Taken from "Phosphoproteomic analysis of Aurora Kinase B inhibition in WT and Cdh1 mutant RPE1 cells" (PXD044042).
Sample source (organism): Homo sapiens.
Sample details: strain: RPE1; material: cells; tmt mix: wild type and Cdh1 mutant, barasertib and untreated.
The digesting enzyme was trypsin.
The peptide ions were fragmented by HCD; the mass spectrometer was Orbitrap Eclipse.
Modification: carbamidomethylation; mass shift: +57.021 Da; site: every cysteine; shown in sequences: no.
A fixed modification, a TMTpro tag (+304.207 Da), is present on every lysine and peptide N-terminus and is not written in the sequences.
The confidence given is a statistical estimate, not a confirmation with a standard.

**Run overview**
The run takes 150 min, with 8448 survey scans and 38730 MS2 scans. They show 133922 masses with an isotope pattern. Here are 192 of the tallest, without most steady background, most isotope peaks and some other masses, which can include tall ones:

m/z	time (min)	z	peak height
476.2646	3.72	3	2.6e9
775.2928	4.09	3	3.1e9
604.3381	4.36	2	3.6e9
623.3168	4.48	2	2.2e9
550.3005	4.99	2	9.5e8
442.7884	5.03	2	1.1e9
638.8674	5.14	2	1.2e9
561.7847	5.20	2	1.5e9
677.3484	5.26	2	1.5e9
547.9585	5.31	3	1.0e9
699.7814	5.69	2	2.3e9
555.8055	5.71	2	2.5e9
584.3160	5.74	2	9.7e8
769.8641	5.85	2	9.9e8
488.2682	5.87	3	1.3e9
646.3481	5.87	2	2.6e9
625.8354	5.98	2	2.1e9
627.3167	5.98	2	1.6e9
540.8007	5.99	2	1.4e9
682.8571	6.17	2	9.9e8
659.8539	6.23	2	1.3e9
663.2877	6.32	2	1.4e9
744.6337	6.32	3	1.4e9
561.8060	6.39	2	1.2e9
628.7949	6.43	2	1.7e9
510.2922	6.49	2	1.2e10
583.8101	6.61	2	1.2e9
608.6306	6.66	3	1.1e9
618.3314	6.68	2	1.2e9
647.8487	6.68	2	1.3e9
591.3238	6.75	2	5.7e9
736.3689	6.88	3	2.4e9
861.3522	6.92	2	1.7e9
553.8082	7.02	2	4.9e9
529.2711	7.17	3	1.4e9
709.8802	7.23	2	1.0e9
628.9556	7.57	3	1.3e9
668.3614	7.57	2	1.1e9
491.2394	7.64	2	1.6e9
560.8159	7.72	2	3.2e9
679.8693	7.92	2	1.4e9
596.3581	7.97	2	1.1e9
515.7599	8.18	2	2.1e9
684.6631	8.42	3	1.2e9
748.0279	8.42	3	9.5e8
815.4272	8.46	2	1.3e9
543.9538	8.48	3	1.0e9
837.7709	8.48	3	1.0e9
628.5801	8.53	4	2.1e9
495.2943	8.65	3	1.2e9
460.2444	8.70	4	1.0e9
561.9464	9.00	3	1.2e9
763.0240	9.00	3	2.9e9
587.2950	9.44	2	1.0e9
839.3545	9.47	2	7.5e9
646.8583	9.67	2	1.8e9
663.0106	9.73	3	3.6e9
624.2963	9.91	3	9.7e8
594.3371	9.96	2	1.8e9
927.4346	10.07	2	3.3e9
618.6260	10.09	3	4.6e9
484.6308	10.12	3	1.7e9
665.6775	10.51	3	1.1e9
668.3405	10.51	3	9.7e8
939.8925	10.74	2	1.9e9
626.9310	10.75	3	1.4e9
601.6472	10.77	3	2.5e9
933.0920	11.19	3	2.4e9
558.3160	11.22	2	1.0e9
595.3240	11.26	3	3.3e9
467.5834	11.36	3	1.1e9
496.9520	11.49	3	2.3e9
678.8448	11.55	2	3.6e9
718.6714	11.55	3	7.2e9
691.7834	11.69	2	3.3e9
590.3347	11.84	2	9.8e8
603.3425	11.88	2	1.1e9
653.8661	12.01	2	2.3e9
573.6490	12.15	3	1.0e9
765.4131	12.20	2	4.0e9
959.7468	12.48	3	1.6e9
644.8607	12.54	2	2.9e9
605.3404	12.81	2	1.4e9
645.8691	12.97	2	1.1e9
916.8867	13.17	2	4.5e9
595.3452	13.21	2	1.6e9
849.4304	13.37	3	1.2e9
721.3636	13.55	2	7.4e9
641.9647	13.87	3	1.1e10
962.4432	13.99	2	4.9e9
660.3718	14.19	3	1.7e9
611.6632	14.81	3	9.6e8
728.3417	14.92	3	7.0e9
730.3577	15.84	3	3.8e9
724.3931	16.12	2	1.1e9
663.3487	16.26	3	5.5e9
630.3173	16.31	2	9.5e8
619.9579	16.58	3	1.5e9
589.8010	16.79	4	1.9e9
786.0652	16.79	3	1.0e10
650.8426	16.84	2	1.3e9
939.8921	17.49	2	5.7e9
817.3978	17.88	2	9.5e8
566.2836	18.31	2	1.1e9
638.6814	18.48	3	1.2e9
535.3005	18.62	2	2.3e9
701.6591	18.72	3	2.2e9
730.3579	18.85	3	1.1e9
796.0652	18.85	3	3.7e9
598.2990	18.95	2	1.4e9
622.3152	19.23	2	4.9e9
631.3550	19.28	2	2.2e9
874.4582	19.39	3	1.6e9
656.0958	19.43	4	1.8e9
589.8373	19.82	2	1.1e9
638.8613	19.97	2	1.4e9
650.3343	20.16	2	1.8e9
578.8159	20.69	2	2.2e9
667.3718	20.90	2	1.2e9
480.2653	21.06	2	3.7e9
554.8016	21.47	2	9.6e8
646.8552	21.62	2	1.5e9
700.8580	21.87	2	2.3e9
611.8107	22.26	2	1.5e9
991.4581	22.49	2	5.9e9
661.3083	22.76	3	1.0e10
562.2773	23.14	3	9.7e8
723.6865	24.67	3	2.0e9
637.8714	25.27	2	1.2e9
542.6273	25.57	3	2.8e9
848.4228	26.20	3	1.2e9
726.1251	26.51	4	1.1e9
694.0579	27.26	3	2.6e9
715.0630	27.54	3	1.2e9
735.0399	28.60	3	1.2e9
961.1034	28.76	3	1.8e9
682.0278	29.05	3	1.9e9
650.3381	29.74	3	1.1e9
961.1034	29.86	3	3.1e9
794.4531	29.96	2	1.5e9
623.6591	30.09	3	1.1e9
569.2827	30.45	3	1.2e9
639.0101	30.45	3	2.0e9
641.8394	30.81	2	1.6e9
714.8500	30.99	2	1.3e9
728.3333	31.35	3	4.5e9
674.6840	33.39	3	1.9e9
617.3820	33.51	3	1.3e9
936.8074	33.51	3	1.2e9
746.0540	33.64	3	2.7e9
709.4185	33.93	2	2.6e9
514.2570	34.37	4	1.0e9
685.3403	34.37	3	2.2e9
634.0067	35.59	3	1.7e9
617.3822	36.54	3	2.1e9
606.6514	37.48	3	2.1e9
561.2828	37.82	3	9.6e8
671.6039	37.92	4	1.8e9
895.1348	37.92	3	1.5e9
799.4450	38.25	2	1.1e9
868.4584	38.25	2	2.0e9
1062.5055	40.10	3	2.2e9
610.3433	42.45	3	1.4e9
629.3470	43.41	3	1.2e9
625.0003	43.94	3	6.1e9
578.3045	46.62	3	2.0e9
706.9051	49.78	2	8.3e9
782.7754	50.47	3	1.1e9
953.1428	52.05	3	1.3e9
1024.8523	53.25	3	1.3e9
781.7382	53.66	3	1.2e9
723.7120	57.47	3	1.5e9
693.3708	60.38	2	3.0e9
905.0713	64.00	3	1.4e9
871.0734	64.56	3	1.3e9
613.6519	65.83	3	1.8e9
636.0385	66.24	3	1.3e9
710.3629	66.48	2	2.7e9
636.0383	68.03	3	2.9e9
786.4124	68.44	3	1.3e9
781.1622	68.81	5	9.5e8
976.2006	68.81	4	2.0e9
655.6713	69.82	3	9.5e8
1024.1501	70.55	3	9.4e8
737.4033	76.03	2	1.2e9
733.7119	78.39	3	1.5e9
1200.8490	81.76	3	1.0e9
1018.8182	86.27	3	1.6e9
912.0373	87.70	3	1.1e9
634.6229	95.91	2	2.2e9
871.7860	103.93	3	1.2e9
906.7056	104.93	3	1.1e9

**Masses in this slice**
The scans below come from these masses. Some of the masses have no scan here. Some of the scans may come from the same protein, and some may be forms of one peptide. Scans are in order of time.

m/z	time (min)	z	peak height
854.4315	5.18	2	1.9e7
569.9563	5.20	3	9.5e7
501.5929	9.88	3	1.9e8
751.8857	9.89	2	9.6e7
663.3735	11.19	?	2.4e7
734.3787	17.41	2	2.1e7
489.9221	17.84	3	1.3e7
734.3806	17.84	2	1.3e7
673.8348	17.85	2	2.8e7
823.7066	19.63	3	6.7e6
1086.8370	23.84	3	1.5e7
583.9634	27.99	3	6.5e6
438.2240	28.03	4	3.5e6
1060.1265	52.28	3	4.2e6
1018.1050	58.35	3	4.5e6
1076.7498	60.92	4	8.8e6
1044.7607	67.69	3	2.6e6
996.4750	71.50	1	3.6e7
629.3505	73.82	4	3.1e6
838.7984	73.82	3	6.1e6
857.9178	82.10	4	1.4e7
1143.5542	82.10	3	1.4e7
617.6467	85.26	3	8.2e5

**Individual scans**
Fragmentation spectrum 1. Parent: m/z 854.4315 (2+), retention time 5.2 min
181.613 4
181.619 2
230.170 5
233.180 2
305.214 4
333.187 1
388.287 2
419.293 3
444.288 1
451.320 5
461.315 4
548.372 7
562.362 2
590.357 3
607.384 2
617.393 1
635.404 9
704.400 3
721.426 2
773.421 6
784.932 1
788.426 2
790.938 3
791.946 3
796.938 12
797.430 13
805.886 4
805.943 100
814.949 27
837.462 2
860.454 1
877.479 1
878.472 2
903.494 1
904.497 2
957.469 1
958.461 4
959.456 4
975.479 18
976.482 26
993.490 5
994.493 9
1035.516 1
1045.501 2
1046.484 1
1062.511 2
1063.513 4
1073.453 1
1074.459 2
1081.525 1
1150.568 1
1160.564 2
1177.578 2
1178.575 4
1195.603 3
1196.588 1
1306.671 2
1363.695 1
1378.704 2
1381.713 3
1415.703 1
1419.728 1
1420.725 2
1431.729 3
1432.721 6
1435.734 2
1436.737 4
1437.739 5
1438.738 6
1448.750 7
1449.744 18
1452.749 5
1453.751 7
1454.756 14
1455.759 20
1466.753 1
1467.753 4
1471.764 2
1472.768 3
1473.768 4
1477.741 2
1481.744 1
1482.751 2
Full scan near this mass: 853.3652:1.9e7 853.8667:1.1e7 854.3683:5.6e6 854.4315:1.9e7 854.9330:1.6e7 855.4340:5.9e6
Candidate: RENS(+79.97)SDSPK
Probability correct: 90%
From: Rho GTPase-activating protein 7 (DLC1, Q96QB1)
Fragment ions: {"305.214": "tag ion", "451.320": "y1", "461.315": "b1", "548.372": "y2", "562.362": "a2", "590.357": "b2", "617.393": "y3-H2O", "635.404": "y3", "704.400": "b3", "773.421": "b4-H3PO4", "837.462": "y5", "860.454": "b5-H3PO4", "975.479": "b6-H3PO4", "1062.511": "b7-H3PO4", "1073.453": "b6"}

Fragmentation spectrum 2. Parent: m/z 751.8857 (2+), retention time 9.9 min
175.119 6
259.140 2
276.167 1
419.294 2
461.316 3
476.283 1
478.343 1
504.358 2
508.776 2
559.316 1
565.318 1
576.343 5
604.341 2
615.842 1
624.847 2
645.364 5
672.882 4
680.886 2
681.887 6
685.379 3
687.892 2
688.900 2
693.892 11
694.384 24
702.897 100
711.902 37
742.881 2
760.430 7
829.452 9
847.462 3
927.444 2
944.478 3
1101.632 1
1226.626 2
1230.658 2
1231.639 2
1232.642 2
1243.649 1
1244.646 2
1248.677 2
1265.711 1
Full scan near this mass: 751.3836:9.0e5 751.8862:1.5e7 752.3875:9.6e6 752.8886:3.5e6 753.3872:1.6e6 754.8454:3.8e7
Candidate: RDS(+79.97)GVGASLTR
Probability correct: 99%
From: Rho GTPase-activating protein 7 (DLC1, Q96QB1) (or a close relative)
Fragment ions: {"175.119": "y1", "259.140": "y2-NH3", "276.167": "y2", "461.316": "b1", "476.283": "y4", "508.776": "b8-H3PO4++", "559.316": "b2-NH3", "565.318": "b9-H3PO4++", "576.343": "b2", "604.341": "y6", "615.842": "b10-H3PO4++", "645.364": "b3-H3PO4", "702.897": "prec-H3PO4++", "742.881": "prec-H2O++", "760.430": "y8", "829.452": "y9-H3PO4", "944.478": "y10-H3PO4"}

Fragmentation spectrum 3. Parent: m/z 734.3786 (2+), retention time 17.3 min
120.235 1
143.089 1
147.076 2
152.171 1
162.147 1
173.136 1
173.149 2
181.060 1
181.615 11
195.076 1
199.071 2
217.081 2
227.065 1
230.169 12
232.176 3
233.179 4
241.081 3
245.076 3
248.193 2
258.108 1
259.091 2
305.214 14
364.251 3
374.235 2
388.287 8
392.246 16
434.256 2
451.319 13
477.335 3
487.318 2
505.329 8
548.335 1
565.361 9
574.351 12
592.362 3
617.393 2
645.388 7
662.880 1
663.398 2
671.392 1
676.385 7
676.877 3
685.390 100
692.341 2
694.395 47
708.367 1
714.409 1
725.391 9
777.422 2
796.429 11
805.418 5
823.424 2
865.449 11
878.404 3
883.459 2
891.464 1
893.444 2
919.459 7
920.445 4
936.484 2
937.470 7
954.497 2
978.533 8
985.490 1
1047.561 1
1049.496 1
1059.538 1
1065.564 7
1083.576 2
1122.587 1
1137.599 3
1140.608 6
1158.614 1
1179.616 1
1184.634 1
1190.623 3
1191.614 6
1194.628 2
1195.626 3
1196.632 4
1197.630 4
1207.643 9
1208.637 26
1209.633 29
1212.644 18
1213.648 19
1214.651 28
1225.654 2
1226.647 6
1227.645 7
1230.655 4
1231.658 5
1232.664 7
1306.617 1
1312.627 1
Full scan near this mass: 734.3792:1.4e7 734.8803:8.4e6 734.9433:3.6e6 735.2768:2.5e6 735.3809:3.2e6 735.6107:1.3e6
Candidate: SLS(+79.97)ACNK
Probability correct: 99%
From: Rho GTPase-activating protein 7 (DLC1, Q96QB1)
Fragment ions: {"305.214": "tag ion", "364.251": "a1", "392.246": "b1", "451.319": "y1", "477.335": "a2", "487.318": "b2-H2O", "505.329": "b2", "548.335": "y2-NH3", "565.361": "y2", "574.351": "b3-H3PO4", "645.388": "b4-H3PO4", "685.390": "prec-H3PO4++", "708.367": "y3-NH3", "725.391": "y3", "796.429": "y4", "805.418": "b5-H3PO4", "865.449": "y5-H3PO4", "919.459": "b6-H3PO4", "978.533": "y6-H3PO4"}

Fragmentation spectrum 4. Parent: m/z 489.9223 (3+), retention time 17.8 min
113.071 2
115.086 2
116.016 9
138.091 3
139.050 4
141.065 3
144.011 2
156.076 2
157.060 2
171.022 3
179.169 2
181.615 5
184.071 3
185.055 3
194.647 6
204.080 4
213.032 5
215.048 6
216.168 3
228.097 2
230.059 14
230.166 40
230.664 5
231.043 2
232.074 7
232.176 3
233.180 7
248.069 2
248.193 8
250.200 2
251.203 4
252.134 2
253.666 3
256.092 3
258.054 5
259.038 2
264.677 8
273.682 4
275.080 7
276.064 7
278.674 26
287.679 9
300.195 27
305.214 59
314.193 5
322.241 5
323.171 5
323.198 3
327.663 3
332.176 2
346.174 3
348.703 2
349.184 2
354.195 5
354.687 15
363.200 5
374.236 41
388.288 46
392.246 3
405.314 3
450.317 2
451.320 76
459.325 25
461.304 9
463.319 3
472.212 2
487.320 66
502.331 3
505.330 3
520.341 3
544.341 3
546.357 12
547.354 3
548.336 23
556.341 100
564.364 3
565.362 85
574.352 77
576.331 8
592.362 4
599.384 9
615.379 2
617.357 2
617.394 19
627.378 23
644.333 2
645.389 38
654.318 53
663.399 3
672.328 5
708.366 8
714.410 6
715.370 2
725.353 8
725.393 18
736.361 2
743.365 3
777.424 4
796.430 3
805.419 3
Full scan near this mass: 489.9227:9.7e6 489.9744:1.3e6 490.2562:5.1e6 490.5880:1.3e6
The same neutral mass as scan 3, in a different charge state. A modification may sit on another residue here, which would move the fragments between the two sites. Recurring here: scan 3's y1, y2, y3 and y4.
Candidate: S(+79.97)LSACNK
Probability correct: 98%
From: Rho GTPase-activating protein 7 (DLC1, Q96QB1)
Fragment ions: {"204.080": "int(AC-CO)", "232.074": "int(AC)", "275.080": "int(CN)", "305.214": "tag ion", "354.687": "y3-NH3++", "363.200": "y3++", "451.320": "y1", "472.212": "b1", "487.320": "b2-H3PO4", "547.354": "y2-H2O", "548.336": "y2-NH3", "565.362": "y2", "574.352": "b3-H3PO4", "644.333": "a3", "645.389": "b4-H3PO4", "654.318": "b3-H2O", "672.328": "b3", "708.366": "y3-NH3", "715.370": "a4", "725.353": "b4-H2O", "725.393": "y3", "743.365": "b4", "796.430": "y4", "805.419": "b5-H3PO4"}

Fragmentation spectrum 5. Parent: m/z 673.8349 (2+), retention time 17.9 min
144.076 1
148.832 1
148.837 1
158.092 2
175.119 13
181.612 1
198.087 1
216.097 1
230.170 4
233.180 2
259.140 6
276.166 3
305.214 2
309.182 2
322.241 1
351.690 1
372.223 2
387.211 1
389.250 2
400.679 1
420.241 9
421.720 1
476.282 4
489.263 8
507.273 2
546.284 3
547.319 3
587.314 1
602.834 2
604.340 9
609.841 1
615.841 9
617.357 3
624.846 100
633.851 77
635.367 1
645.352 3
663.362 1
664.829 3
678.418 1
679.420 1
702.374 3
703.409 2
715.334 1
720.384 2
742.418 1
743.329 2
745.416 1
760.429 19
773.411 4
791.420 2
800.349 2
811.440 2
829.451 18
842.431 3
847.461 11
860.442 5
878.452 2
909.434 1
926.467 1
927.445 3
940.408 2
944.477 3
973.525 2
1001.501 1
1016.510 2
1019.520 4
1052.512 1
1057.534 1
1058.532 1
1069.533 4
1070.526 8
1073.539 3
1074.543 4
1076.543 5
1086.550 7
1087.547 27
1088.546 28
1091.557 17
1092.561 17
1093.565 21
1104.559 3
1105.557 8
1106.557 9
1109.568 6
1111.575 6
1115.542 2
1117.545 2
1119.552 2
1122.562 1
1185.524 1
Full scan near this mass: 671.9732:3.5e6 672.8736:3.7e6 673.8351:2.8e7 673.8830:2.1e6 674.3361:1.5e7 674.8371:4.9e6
Relative to scan 2, this peptide measures about 156.10 Da lighter. Recurring here: scan 2's y1, y2, y4, y6 and y8. Shifted by that mass: scan 2's b2 to 420.241 (b1 here).
Candidate: DS(+79.97)GVGASLTR
Probability correct: 99%
From: Rho GTPase-activating protein 7 (DLC1, Q96QB1) (or a close relative)
Fragment ions: {"158.092": "y1-NH3", "175.119": "y1", "198.087": "int(GAS-H2O)", "216.097": "int(GAS)", "259.140": "y2-NH3", "276.166": "y2", "305.214": "tag ion", "372.223": "y3-NH3", "389.250": "y3", "420.241": "b1", "476.282": "y4", "489.263": "b2-H3PO4", "546.284": "b3-H3PO4", "547.319": "y5", "587.314": "y6-NH3", "604.340": "y6", "624.846": "prec-H3PO4++", "645.352": "b4-H3PO4", "664.829": "prec-H2O++", "702.374": "b5-H3PO4", "703.409": "y7", "715.334": "a4", "742.418": "y8-H2O", "743.329": "b4", "760.429": "y8", "773.411": "b6-H3PO4", "800.349": "b5", "829.451": "y9-H3PO4", "860.442": "b7-H3PO4", "940.408": "b7-H2O", "973.525": "b8-H3PO4"}

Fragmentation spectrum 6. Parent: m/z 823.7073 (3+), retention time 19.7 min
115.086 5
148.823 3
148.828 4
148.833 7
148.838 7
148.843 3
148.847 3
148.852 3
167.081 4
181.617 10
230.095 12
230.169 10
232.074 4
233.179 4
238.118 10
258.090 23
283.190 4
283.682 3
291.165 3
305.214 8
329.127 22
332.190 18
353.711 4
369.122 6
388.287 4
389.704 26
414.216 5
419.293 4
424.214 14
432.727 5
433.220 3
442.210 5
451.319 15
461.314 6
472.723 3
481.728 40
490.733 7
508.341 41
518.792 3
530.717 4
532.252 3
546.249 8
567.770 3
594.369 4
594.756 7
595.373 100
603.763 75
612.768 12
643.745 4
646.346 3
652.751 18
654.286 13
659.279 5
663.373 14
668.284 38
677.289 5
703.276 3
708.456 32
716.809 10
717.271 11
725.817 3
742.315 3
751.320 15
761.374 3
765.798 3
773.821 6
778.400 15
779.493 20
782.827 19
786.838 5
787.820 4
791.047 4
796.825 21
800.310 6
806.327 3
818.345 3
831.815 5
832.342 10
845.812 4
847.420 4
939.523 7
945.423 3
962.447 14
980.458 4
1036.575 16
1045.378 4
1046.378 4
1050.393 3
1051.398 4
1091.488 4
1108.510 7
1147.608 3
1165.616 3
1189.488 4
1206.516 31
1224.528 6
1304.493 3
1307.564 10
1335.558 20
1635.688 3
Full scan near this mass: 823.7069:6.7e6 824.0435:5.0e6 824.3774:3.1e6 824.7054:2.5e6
Candidate: RSDDS(+79.97)DEDEPCAISGK
Probability correct: 99%
From: Rho GTPase-activating protein 7 (DLC1, Q96QB1)
Fragment ions: {"230.095": "int(PC-CO)", "232.074": "int(CA)", "258.090": "int(PC)", "305.214": "tag ion", "329.127": "int(PCA)", "332.190": "b3++", "389.704": "b4++", "424.214": "b5-H3PO4++", "442.210": "int(PCAI)", "451.319": "y1", "461.314": "b1", "481.728": "b6-H3PO4++", "508.341": "y2", "518.792": "y7++", "530.717": "b6++", "546.249": "b7-H3PO4++", "595.373": "y3", "603.763": "b8-H3PO4++", "643.745": "b8-H2O++", "646.346": "b3-NH3", "652.751": "b8++", "663.373": "b3", "668.284": "b9-H3PO4++", "708.456": "y4", "716.809": "b10-H3PO4++", "717.271": "b9++", "761.374": "b4-NH3", "765.798": "b10++", "778.400": "b4", "779.493": "y5", "791.047": "prec-H3PO4+++", "796.825": "b11-H3PO4++", "832.342": "b12-H3PO4++", "845.812": "b11++", "847.420": "b5-H3PO4", "939.523": "y6", "962.447": "b6-H3PO4", "1036.575": "y7", "1091.488": "b7-H3PO4", "1147.608": "y8-H2O", "1165.616": "y8", "1206.516": "b8-H3PO4", "1304.493": "b8", "1335.558": "b9-H3PO4"}

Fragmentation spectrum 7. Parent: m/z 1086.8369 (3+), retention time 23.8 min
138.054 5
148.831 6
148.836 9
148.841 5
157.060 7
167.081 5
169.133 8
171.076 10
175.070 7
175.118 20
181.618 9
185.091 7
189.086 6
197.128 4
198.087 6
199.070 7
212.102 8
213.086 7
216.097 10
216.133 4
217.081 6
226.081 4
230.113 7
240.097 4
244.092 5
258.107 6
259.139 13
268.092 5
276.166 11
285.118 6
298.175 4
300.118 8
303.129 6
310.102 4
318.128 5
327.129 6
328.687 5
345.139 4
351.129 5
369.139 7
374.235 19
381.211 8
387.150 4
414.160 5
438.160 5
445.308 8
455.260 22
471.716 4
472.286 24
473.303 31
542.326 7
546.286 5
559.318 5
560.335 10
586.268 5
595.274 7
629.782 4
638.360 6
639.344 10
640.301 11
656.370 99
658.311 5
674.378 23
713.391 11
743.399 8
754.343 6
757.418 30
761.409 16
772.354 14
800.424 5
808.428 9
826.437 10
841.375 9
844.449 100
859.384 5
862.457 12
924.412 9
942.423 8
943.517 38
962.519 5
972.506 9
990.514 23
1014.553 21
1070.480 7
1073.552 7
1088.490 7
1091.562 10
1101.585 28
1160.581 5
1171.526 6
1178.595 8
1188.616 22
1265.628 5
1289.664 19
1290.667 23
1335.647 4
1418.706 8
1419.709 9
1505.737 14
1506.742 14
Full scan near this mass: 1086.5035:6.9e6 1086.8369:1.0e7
Candidate: S(+79.97)VSNSTQTSSSSSQSETSSAVSTPSPVTR with an M+1 precursor
Probability correct: 95%
From: Rho GTPase-activating protein 7 (DLC1, Q96QB1)
Fragment ions: {"157.060": "int(SS-H2O)", "167.081": "int(PS-H2O)", "169.133": "int(PV-CO)", "171.076": "int(ST-H2O)", "175.070": "int(SS)", "175.118": "y1", "185.091": "int(PS)", "189.086": "int(ST)", "197.128": "int(PV)", "198.087": "int(SQ-H2O)", "199.070": "int(SE-H2O)", "212.102": "int(TQ-H2O)", "216.097": "int(SQ)", "217.081": "int(SE)", "230.113": "int(TQ)", "259.139": "y2-NH3", "276.166": "y2", "285.118": "int(NST-H2O)", "298.175": "int(PVT)", "300.118": "int(SET-H2O)", "303.129": "int(NST)", "318.128": "int(SET)", "327.129": "int(QSE-H2O)", "328.687": "y6++", "345.139": "int(QSE)", "381.211": "int(PSPV)", "455.260": "y4-NH3", "472.286": "y4", "473.303": "b2-H3PO4", "559.318": "y5", "560.335": "b3-H3PO4", "638.360": "y6-H2O", "639.344": "y6-NH3", "640.301": "b3-H2O", "656.370": "y6", "658.311": "b3", "674.378": "b4-H3PO4", "754.343": "b4-H2O", "757.418": "y7", "761.409": "b5-H3PO4", "772.354": "b4", "826.437": "y8-H2O", "841.375": "b5-H2O", "844.449": "y8", "859.384": "b5", "862.457": "b6-H3PO4", "942.423": "b6-H2O", "943.517": "y9", "990.514": "b7-H3PO4", "1014.553": "y10", "1070.480": "b7-H2O", "1088.490": "b7", "1091.562": "b8-H3PO4", "1101.585": "y11", "1171.526": "b8-H2O", "1178.595": "b9-H3PO4", "1188.616": "y12", "1265.628": "b10-H3PO4", "1289.664": "y13", "1290.667": "y13 isotope", "1418.706": "y14", "1419.709": "y14 isotope", "1505.737": "y15", "1506.742": "y15 isotope"}

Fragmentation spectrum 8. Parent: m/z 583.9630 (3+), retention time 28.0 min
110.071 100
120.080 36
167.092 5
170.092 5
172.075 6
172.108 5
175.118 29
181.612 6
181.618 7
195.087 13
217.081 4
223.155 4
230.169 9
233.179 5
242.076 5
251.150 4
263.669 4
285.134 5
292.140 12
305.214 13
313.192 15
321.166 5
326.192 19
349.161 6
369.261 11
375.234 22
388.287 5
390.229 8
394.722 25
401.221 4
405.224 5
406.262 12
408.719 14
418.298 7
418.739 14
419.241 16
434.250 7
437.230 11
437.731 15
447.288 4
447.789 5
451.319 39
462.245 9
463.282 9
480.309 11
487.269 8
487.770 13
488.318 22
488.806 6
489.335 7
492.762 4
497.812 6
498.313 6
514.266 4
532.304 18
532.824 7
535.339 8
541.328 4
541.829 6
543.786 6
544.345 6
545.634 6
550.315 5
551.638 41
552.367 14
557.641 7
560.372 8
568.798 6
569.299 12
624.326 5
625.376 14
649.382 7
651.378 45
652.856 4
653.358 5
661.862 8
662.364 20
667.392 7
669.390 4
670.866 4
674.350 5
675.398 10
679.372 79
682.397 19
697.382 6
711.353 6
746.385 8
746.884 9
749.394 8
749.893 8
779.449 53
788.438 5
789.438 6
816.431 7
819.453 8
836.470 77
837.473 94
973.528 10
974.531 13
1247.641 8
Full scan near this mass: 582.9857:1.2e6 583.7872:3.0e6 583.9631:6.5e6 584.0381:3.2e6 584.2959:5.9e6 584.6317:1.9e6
Candidate: TGS(+79.97)FHGPGHISLR
Probability correct: 99%
From: Rho GTPase-activating protein 7 (DLC1, Q96QB1)
Fragment ions: {"110.071": "H immonium", "120.080": "F immonium", "167.092": "int(HG-CO)", "175.118": "y1", "195.087": "int(HG)", "223.155": "int(HI-CO)", "251.150": "int(HI)", "285.134": "int(FH)", "292.140": "int(HGP)", "305.214": "tag ion", "313.192": "y5++", "349.161": "int(HGPG)", "375.234": "y3", "390.229": "y7++", "405.224": "int(PGHI)", "406.262": "b1", "408.719": "b5-H3PO4++", "418.739": "y8++", "437.230": "b6-H3PO4++", "463.282": "b2", "487.269": "y9++", "488.318": "y4", "514.266": "b8-H3PO4++", "532.304": "b3-H3PO4", "625.376": "y5", "679.372": "b4-H3PO4", "682.397": "y6", "779.449": "y7", "816.431": "b5-H3PO4", "836.470": "y8", "973.528": "y9"}

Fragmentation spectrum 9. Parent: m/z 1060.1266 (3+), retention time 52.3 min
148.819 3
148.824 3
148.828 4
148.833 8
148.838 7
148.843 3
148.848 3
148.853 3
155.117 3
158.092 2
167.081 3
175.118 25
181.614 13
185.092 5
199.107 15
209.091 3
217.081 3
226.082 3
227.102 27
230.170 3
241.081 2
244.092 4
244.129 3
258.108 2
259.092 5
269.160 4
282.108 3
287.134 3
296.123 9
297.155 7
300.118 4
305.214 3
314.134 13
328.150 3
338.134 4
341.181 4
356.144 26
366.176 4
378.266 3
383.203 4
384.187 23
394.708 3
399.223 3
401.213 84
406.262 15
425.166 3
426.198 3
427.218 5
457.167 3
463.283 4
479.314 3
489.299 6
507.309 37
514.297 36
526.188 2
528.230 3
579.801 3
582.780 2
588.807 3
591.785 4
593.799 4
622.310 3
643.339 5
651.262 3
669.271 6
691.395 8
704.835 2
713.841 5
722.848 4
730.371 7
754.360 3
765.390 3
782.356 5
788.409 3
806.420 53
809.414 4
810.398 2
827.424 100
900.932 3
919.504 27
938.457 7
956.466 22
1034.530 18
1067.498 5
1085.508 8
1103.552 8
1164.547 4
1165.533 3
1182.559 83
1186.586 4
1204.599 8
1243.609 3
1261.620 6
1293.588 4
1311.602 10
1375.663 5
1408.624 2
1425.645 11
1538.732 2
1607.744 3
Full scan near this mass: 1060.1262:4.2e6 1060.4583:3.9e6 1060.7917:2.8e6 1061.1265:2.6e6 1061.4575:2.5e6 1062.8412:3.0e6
Candidate: TTPSDLDS(+79.97)TGNS(+79.97)LNEPEEPSEIPER
Probability correct: 85%
Could also be: TTPSDLDST(+79.97)GNS(+79.97)LNEPEEPSEIPER (prob. 10%)
The peaks do not settle the modification site.
From: Rho GTPase-activating protein 7 (DLC1, Q96QB1)
Fragment ions, assuming the first: {"158.092": "y1-NH3", "167.081": "int(PS-H2O)", "175.118": "y1", "185.092": "int(PS)", "199.107": "int(TP)", "209.091": "int(EP-H2O)", "217.081": "int(SE)", "226.082": "int(NE-H2O)", "227.102": "int(EP)", "241.081": "int(EE-H2O)", "244.092": "int(NE)", "259.092": "int(EE)", "282.108": "int(PSD-H2O)", "287.134": "y2-NH3", "296.123": "int(EPS-H2O)", "300.118": "int(PSD)", "305.214": "tag ion", "314.134": "int(EPS)", "338.134": "int(EPE-H2O)", "356.144": "int(EPE)", "378.266": "a1", "383.203": "y3-H2O", "384.187": "y3-NH3", "401.213": "y3", "406.262": "b1", "427.218": "int(PSEI)", "479.314": "a2", "489.299": "b2-H2O", "507.309": "b2", "514.297": "y4", "528.230": "int(PSDLD)", "582.780": "y10-H2O++", "591.785": "y10++", "643.339": "y5", "669.271": "int(PEEPSE)", "691.395": "b4", "730.371": "y6", "788.409": "b5-H2O", "806.420": "b5", "809.414": "y7-H2O", "810.398": "y7-NH3", "827.424": "y7", "919.504": "b6", "938.457": "y8-H2O", "956.466": "y8", "1034.530": "b7", "1067.498": "y9-H2O", "1085.508": "y9", "1103.552": "b8-H3PO4", "1164.547": "y10-H2O", "1165.533": "y10-NH3", "1182.559": "y10", "1204.599": "b9-H3PO4", "1261.620": "b10-H3PO4", "1293.588": "y11-H2O", "1311.602": "y11", "1375.663": "b11-H3PO4", "1408.624": "y12-NH3", "1425.645": "y12", "1538.732": "y13", "1607.744": "y14-H3PO4"}

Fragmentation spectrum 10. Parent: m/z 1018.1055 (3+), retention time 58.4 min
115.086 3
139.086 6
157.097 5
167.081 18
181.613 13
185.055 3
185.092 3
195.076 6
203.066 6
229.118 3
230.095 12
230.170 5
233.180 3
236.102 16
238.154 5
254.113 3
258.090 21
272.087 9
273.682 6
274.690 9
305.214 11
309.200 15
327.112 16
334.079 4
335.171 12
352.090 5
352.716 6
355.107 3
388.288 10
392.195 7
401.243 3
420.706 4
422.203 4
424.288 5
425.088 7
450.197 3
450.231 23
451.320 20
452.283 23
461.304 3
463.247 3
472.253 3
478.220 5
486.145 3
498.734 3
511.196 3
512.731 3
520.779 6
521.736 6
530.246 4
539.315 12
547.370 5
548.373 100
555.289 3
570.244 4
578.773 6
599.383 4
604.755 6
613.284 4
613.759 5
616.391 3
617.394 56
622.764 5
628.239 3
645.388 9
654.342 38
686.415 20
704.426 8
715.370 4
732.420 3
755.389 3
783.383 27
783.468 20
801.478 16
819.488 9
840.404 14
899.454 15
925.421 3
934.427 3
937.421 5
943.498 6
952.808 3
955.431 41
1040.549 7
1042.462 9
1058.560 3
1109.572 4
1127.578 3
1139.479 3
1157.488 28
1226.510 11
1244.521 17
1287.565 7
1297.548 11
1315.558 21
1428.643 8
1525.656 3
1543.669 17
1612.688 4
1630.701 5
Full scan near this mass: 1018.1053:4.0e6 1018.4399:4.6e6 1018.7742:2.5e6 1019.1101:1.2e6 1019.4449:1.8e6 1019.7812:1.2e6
Candidate: FSDEGDSDSALDSVS(+79.97)PCPSS(+79.97)PK
Probability correct: 99%
From: Rho GTPase-activating protein 7 (DLC1, Q96QB1)
Fragment ions: {"157.097": "int(PS-CO)", "167.081": "int(PS-H2O)", "185.055": "int(SD-H2O)", "185.092": "int(PS)", "203.066": "int(SD)", "229.118": "int(LD)", "230.095": "int(PC-CO)", "258.090": "int(PC)", "274.690": "y2++", "305.214": "tag ion", "309.200": "y3-H3PO4++", "334.079": "int(PSS(+79.97)-H2O)", "352.090": "int(PSS(+79.97))", "352.716": "y4-H3PO4++", "401.243": "y5-H3PO4++", "424.288": "a1", "425.088": "int(S(+79.97)PC)", "450.231": "y5++", "451.320": "y1", "452.283": "b1", "521.736": "y6-NH3++", "530.246": "y6++", "539.315": "b2", "548.373": "y2", "578.773": "y7++", "613.284": "y8-H3PO4++", "617.394": "y3-H3PO4", "654.342": "b3", "704.426": "y4-H3PO4", "715.370": "y3", "755.389": "a4", "783.383": "b4", "801.478": "y5-H3PO4", "840.404": "b5", "899.454": "y5", "937.421": "b6-H2O", "955.431": "b6", "1042.462": "b7", "1058.560": "y7-H3PO4", "1139.479": "b8-H2O", "1157.488": "b8", "1226.510": "b9-H2O", "1244.521": "b9", "1287.565": "a10", "1297.548": "b10-H2O", "1315.558": "b10", "1428.643": "b11", "1525.656": "b12-H2O", "1543.669": "b12", "1612.688": "b13-H2O", "1630.701": "b13"}

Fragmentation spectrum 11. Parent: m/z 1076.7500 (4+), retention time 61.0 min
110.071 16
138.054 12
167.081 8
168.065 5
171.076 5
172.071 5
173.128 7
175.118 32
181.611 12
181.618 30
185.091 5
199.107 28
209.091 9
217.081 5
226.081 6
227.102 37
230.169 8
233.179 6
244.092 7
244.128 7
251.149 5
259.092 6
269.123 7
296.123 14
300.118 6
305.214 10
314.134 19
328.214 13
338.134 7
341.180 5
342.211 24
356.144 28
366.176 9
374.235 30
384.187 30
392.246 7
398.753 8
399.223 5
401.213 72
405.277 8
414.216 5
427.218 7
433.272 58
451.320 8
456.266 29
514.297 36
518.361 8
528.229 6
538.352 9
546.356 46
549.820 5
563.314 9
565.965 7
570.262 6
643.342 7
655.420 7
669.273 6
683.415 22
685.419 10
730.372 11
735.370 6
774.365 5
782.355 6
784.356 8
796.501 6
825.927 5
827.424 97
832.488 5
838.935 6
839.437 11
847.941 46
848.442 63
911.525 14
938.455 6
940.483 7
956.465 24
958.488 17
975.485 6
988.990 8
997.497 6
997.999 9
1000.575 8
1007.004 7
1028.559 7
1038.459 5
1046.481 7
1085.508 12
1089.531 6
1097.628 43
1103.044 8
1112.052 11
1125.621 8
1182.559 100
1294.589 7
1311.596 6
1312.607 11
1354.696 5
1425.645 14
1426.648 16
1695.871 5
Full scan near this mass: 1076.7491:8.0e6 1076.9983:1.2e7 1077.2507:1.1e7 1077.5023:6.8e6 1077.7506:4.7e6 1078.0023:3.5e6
Relative to scan 9, the neutral mass is about 1125.61 Da heavier. The peaks in common include that scan's y5, y6, y7, y8, y9, y10, y11 and y12.
Candidate: QIHLDVDNDRTT(+79.97)PSDLDSTGNSLNEPEEPSEIPER
Probability correct: 75%
Could also be: QIHLDVDNDRT(+79.97)TPSDLDSTGNSLNEPEEPSEIPER (prob. 20%)
The peaks do not settle the modification site.
From: Rho GTPase-activating protein 7 (DLC1, Q96QB1)
Fragment ions, assuming the first: {"110.071": "H immonium", "167.081": "int(PS-H2O)", "172.071": "int(GN)", "175.118": "y1", "185.091": "int(PS)", "199.107": "int(EP-CO)", "209.091": "int(EP-H2O)", "217.081": "int(SE)", "226.081": "int(NE-H2O)", "227.102": "int(EP)", "244.092": "int(NE)", "251.149": "int(IH)", "259.092": "int(EE)", "296.123": "int(EPS-H2O)", "300.118": "int(PSD)", "305.214": "tag ion", "314.134": "int(EPS)", "338.134": "int(EPE-H2O)", "342.211": "b3++", "356.144": "int(EPE)", "366.176": "int(HLD)", "384.187": "y3-NH3", "398.753": "b4++", "401.213": "y3", "405.277": "a1", "414.216": "y7++", "427.218": "int(PSEI)", "433.272": "b1", "456.266": "b5++", "514.297": "y4", "518.361": "a2", "528.229": "int(PSDLD)", "546.356": "b2", "563.314": "b7++", "643.342": "y5", "655.420": "a3", "669.273": "int(PEEPSE)", "683.415": "b3", "730.372": "y6", "796.501": "b4", "827.424": "y7", "847.941": "b12-H3PO4++", "848.442": "b12-H3PO4++ isotope", "911.525": "b5", "938.455": "y8-H2O", "956.465": "y8", "997.497": "b15-H3PO4++", "997.999": "b15-H3PO4++ isotope", "1046.481": "b15++", "1085.508": "y9", "1097.628": "a7", "1125.621": "b7", "1182.559": "y10", "1311.596": "y11", "1354.696": "b9", "1425.645": "y12", "1426.648": "y26-H3PO4++"}

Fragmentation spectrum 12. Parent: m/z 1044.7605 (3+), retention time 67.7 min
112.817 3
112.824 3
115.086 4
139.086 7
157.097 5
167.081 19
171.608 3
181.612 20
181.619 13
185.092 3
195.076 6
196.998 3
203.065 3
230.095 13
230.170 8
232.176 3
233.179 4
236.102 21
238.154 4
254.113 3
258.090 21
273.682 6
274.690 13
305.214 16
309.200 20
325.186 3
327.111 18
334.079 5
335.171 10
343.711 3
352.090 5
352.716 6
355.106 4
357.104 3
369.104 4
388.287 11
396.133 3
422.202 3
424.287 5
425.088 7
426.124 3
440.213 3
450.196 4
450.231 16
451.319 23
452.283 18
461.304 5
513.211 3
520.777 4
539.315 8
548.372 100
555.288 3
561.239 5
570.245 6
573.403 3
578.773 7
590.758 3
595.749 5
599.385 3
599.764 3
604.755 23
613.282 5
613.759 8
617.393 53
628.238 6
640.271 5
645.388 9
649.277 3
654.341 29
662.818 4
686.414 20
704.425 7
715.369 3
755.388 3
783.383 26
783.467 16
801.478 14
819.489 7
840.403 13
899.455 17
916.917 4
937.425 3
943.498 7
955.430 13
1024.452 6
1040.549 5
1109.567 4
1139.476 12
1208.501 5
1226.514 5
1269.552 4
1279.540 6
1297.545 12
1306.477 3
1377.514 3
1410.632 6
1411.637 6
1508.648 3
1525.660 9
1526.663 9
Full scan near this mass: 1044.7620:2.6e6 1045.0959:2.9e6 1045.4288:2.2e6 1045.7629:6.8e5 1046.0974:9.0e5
Against scan 10, the neutral mass is about 79.97 Da heavier. The peaks in common include that scan's b6, y1, y2, y2++, y3, y5, y5++ and y7++.
Candidate: FSDEGDS(+79.97)DSALDSVS(+79.97)PCPSS(+79.97)PK
Probability correct: 95%
From: Rho GTPase-activating protein 7 (DLC1, Q96QB1)
Fragment ions: {"157.097": "int(PS-CO)", "167.081": "int(PS-H2O)", "185.092": "int(PS)", "203.065": "int(SD)", "230.095": "int(PC-CO)", "258.090": "int(PC)", "274.690": "y2++", "305.214": "tag ion", "309.200": "y3-H3PO4++", "334.079": "int(PSS(+79.97)-H2O)", "352.090": "int(PSS(+79.97))", "352.716": "y4-H3PO4++", "424.287": "a1", "425.088": "int(S(+79.97)PC)", "450.231": "y5++", "451.319": "y1", "452.283": "b1", "539.315": "b2", "548.372": "y2", "578.773": "y7++", "613.282": "y8-H3PO4++", "617.393": "y3-H3PO4", "654.341": "b3", "662.818": "y9-H3PO4++", "704.425": "y4-H3PO4", "715.369": "y3", "755.388": "a4", "783.383": "b4", "801.478": "y5-H3PO4", "840.403": "b5", "899.455": "y5", "937.425": "b6-H2O", "955.430": "b6", "1024.452": "b7-H3PO4", "1139.476": "b8-H3PO4", "1226.514": "b9-H3PO4", "1297.545": "b10-H3PO4", "1306.477": "b9-H2O", "1377.514": "b10-H2O", "1410.632": "b11-H3PO4", "1411.637": "b11-H3PO4 isotope", "1525.660": "b12-H3PO4", "1526.663": "b12-H3PO4 isotope"}

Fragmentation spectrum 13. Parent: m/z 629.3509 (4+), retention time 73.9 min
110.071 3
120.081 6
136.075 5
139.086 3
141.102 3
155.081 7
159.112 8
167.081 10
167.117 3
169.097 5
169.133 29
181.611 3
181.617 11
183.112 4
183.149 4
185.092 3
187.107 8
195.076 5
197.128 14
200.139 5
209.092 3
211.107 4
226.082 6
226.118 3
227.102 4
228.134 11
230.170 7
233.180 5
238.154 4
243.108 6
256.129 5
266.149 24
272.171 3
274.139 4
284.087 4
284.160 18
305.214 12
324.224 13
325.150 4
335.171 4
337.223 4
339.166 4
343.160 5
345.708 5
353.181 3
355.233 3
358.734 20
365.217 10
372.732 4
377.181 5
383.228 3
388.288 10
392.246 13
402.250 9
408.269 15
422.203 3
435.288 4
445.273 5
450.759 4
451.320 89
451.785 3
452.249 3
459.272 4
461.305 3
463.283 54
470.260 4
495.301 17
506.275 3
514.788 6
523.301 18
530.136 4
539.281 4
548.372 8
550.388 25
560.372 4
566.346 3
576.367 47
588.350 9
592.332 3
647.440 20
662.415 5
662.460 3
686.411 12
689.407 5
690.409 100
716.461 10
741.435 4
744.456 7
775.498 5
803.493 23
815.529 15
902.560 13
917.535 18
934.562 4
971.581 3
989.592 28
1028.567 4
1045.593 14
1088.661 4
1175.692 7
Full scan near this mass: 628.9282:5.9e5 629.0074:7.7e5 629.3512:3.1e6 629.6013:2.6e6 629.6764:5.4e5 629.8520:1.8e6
Candidate: SALNLNQPVSVSSVS(+79.97)PVK
Probability correct: 99%
From: GAS2-like protein 3 (GAS2L3, Q86XJ1)
Fragment ions: {"159.112": "int(VS-CO)", "169.097": "int(VS-H2O)", "169.133": "int(PV-CO)", "187.107": "int(VS)", "197.128": "int(PV)", "200.139": "int(LN-CO)", "226.118": "int(QP)", "228.134": "int(LN)", "243.108": "int(NQ)", "256.129": "int(SVS-H2O)", "266.149": "int(PVS-H2O)", "274.139": "int(SVS)", "284.160": "int(PVS)", "305.214": "tag ion", "324.224": "y3++", "358.734": "y4-H3PO4++", "383.228": "int(PVSV)", "392.246": "b1", "408.269": "y5-H3PO4++", "435.288": "a2", "445.273": "b2-H2O", "451.320": "y1", "451.785": "y6-H3PO4++", "463.283": "b2", "470.260": "int(PVSVS)", "495.301": "y7-H3PO4++", "548.372": "a3", "550.388": "y2", "576.367": "b3", "588.350": "y9-H3PO4++", "647.440": "y3", "662.415": "a4", "686.411": "y11-H3PO4++", "690.409": "b4", "716.461": "y4-H3PO4", "775.498": "a5", "803.493": "b5", "815.529": "y5-H3PO4", "902.560": "y6-H3PO4", "917.535": "b6", "989.592": "y7-H3PO4", "1028.567": "b7-NH3", "1045.593": "b7", "1088.661": "y8-H3PO4", "1175.692": "y9-H3PO4"}

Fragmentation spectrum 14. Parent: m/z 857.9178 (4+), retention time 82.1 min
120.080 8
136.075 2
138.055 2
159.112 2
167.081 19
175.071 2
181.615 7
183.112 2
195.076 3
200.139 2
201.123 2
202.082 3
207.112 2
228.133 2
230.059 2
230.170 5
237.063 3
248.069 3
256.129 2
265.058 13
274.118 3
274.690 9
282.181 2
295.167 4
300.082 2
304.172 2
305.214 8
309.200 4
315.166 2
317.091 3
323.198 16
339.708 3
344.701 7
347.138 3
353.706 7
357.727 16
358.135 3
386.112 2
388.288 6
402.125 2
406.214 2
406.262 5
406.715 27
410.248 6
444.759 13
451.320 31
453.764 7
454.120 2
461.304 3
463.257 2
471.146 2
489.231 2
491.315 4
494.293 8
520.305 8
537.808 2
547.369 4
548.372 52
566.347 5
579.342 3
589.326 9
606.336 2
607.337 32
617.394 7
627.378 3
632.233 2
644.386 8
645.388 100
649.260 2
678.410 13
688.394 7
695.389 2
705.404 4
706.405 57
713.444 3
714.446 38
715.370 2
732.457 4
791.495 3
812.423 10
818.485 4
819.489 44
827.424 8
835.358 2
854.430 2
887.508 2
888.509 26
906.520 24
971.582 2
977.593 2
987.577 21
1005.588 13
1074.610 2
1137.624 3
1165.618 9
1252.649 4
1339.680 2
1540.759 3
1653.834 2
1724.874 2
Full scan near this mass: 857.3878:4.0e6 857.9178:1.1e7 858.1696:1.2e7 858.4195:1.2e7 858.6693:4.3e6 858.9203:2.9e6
Candidate: TNSVISVCSSSNLAGNDDSFGSLPS(+79.97)PK
Probability correct: 99%
From: Rho GTPase-activating protein 7 (DLC1, Q96QB1)
Fragment ions: {"120.080": "F immonium", "175.071": "int(SS)", "183.112": "int(IS-H2O)", "200.139": "int(NL-CO)", "201.123": "int(IS)", "202.082": "int(NS)", "228.133": "int(NL)", "230.059": "int(CS-H2O)", "237.063": "int(PS(+79.97)-CO)", "248.069": "int(CS)", "265.058": "int(PS(+79.97))", "274.690": "y2++", "305.214": "tag ion", "309.200": "y3-H3PO4++", "315.166": "int(SNL)", "347.138": "int(SVC)", "357.727": "y4-H3PO4++", "358.135": "int(AGND)", "402.125": "int(GNDD)", "406.262": "b1", "406.715": "y4++", "451.320": "y1", "463.257": "y5++", "520.305": "b2", "548.372": "y2", "579.342": "a3", "589.326": "b3-H2O", "607.337": "b3", "617.394": "y3-H3PO4", "678.410": "a4", "688.394": "b4-H2O", "706.405": "b4", "714.446": "y4-H3PO4", "715.370": "y3", "791.495": "a5", "812.423": "y4", "819.489": "b5", "888.509": "b6-H2O", "906.520": "b6", "971.582": "y7-H3PO4", "977.593": "a7", "987.577": "b7-H2O", "1005.588": "b7", "1137.624": "a8", "1165.618": "b8", "1252.649": "b9", "1339.680": "b10", "1540.759": "b12", "1653.834": "b13", "1724.874": "b14"}

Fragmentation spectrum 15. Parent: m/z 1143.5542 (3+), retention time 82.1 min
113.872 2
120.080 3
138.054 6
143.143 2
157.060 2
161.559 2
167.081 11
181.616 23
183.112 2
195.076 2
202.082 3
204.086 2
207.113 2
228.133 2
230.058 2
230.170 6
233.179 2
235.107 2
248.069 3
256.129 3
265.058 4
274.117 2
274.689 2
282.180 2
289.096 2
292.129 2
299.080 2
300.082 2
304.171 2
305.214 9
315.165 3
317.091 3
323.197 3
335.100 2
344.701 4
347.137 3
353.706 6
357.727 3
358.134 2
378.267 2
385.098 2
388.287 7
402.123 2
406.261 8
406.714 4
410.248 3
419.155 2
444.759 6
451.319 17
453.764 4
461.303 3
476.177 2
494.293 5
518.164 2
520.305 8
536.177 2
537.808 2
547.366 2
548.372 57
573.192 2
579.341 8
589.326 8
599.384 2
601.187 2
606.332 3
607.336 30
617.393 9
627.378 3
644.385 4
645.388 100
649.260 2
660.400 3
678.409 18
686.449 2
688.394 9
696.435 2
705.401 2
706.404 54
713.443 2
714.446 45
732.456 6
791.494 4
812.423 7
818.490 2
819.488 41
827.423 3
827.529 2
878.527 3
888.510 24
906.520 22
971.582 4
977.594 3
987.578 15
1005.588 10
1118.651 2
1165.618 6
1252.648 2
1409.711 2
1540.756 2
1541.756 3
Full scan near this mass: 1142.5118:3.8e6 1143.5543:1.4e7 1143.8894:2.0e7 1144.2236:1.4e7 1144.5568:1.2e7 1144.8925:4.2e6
The same neutral mass as scan 14, in a different charge state and at about the same time. Shared peaks include that scan's b8, b9, b12, y1, y2, y2++, y4 and y4++.
Candidate: TNSVISVCSSSNLAGNDDSFGSLPS(+79.97)PK
Probability correct: 99%
From: Rho GTPase-activating protein 7 (DLC1, Q96QB1)
Fragment ions: {"120.080": "F immonium", "202.082": "int(NS)", "207.113": "int(SF-CO)", "228.133": "int(NL)", "230.058": "int(CS-H2O)", "235.107": "int(SF)", "248.069": "int(CS)", "265.058": "int(PS(+79.97))", "274.117": "int(SFG-H2O)", "274.689": "y2++", "292.129": "int(SFG)", "305.214": "tag ion", "315.165": "int(SNL)", "317.091": "int(CSS-H2O)", "335.100": "int(CSS)", "347.137": "int(SVC)", "357.727": "y4-H3PO4++", "358.134": "int(AGND)", "378.267": "a1", "402.123": "int(GNDD)", "406.261": "b1", "406.714": "y4++", "451.319": "y1", "520.305": "b2", "548.372": "y2", "579.341": "a3", "589.326": "b3-H2O", "607.336": "b3", "617.393": "y3-H3PO4", "678.409": "a4", "688.394": "b4-H2O", "706.404": "b4", "714.446": "y4-H3PO4", "791.494": "a5", "812.423": "y4", "819.488": "b5", "827.529": "y5-H3PO4", "878.527": "a6", "888.510": "b6-H2O", "906.520": "b6", "971.582": "y7-H3PO4", "977.594": "a7", "987.578": "b7-H2O", "1005.588": "b7", "1118.651": "y8-H3PO4", "1165.618": "b8", "1252.648": "b9", "1540.756": "b12", "1541.756": "b12 isotope"}

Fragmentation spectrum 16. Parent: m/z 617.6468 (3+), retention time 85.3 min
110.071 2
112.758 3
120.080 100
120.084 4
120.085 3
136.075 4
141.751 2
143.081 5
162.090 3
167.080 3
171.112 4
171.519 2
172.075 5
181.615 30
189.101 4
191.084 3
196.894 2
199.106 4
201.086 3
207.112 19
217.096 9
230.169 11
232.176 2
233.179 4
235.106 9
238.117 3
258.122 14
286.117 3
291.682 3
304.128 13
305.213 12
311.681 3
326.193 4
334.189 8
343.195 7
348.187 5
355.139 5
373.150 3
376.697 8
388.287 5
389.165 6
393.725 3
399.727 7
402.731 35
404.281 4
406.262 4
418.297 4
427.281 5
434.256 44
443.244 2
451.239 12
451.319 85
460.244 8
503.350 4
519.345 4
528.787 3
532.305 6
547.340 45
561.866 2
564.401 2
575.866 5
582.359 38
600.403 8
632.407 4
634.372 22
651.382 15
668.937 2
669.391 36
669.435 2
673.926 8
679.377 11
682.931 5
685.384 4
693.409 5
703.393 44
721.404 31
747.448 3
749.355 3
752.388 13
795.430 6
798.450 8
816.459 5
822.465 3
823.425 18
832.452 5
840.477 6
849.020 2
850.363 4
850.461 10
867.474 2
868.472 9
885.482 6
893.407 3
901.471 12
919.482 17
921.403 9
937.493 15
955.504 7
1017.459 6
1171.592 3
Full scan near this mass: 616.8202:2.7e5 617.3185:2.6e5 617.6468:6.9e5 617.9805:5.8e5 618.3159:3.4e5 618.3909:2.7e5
Candidate: ELSSFSFS(+79.97)MK
Probability correct: 85%
Could also be: ELSSFS(+79.97)FSMK (prob. 15%)
The peaks do not settle the modification site.
From: Rho GTPase-activating protein 7 (DLC1, Q96QB1)
Fragment ions, assuming the first: {"120.080": "F immonium", "207.112": "int(SF-CO)", "217.096": "int(SF-H2O)", "235.106": "int(SF)", "291.682": "y2++", "305.213": "tag ion", "326.193": "y3-H3PO4++", "399.727": "y4-H3PO4++", "406.262": "a1", "434.256": "b1", "443.244": "y5-H3PO4++", "451.319": "y1", "519.345": "a2", "547.340": "b2", "582.359": "y2", "634.372": "b3", "651.382": "y3-H3PO4", "693.409": "a4", "703.393": "b4-H2O", "721.404": "b4", "749.355": "y3", "798.450": "y4-H3PO4", "840.477": "a5", "850.461": "b5-H2O", "868.472": "b5", "885.482": "y5-H3PO4", "937.493": "b6-H2O", "955.504": "b6", "1171.592": "b8-H3PO4"}

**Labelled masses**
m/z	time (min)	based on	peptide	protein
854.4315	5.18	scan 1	RENS(+79.97)SDSPK	DLC1
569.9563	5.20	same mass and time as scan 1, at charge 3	RENS(+79.97)SDSPK	DLC1
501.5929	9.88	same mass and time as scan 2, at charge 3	RDS(+79.97)GVGASLTR	DLC1 (or a close relative)
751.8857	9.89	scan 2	RDS(+79.97)GVGASLTR	DLC1 (or a close relative)
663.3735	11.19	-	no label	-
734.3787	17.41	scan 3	SLS(+79.97)ACNK	DLC1
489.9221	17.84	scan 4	S(+79.97)LSACNK	DLC1
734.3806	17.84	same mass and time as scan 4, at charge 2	S(+79.97)LSACNK	DLC1
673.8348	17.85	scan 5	DS(+79.97)GVGASLTR	DLC1 (or a close relative)
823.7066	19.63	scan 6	RSDDS(+79.97)DEDEPCAISGK	DLC1
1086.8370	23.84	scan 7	S(+79.97)VSNSTQTSSSSSQSETSSAVSTPSPVTR with an M+1 precursor	DLC1
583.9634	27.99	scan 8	TGS(+79.97)FHGPGHISLR	DLC1
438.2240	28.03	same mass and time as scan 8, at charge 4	TGS(+79.97)FHGPGHISLR	DLC1
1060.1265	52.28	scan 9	TTPSDLDS(+79.97)TGNS(+79.97)LNEPEEPSEIPER (site uncertain)	DLC1
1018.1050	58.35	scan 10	FSDEGDSDSALDSVS(+79.97)PCPSS(+79.97)PK	DLC1
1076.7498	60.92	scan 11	QIHLDVDNDRTT(+79.97)PSDLDSTGNSLNEPEEPSEIPER (site uncertain)	DLC1
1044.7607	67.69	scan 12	FSDEGDS(+79.97)DSALDSVS(+79.97)PCPSS(+79.97)PK	DLC1
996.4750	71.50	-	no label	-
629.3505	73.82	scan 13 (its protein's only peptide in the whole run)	SALNLNQPVSVSSVS(+79.97)PVK	GAS2L3 (rests on one peptide)
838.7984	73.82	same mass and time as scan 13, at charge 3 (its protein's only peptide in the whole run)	SALNLNQPVSVSSVS(+79.97)PVK	GAS2L3 (rests on one peptide)
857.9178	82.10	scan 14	TNSVISVCSSSNLAGNDDSFGSLPS(+79.97)PK	DLC1
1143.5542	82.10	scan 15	TNSVISVCSSSNLAGNDDSFGSLPS(+79.97)PK	DLC1
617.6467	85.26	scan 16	ELSSFSFS(+79.97)MK (site uncertain)	DLC1

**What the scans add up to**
- Scans 1, 2, 3, 4, 5, 6, 7, 8, 9, 10, 11, 12, 14, 15 and 16: 12 peptides of Rho GTPase-activating protein 7 (DLC1, Q96QB1). These scans cover residues 522-537, 618-654, 733-761, 764-770, 840-861 and 927-994 of its 1528 residues. 2 of the peptides could also come from a close relative.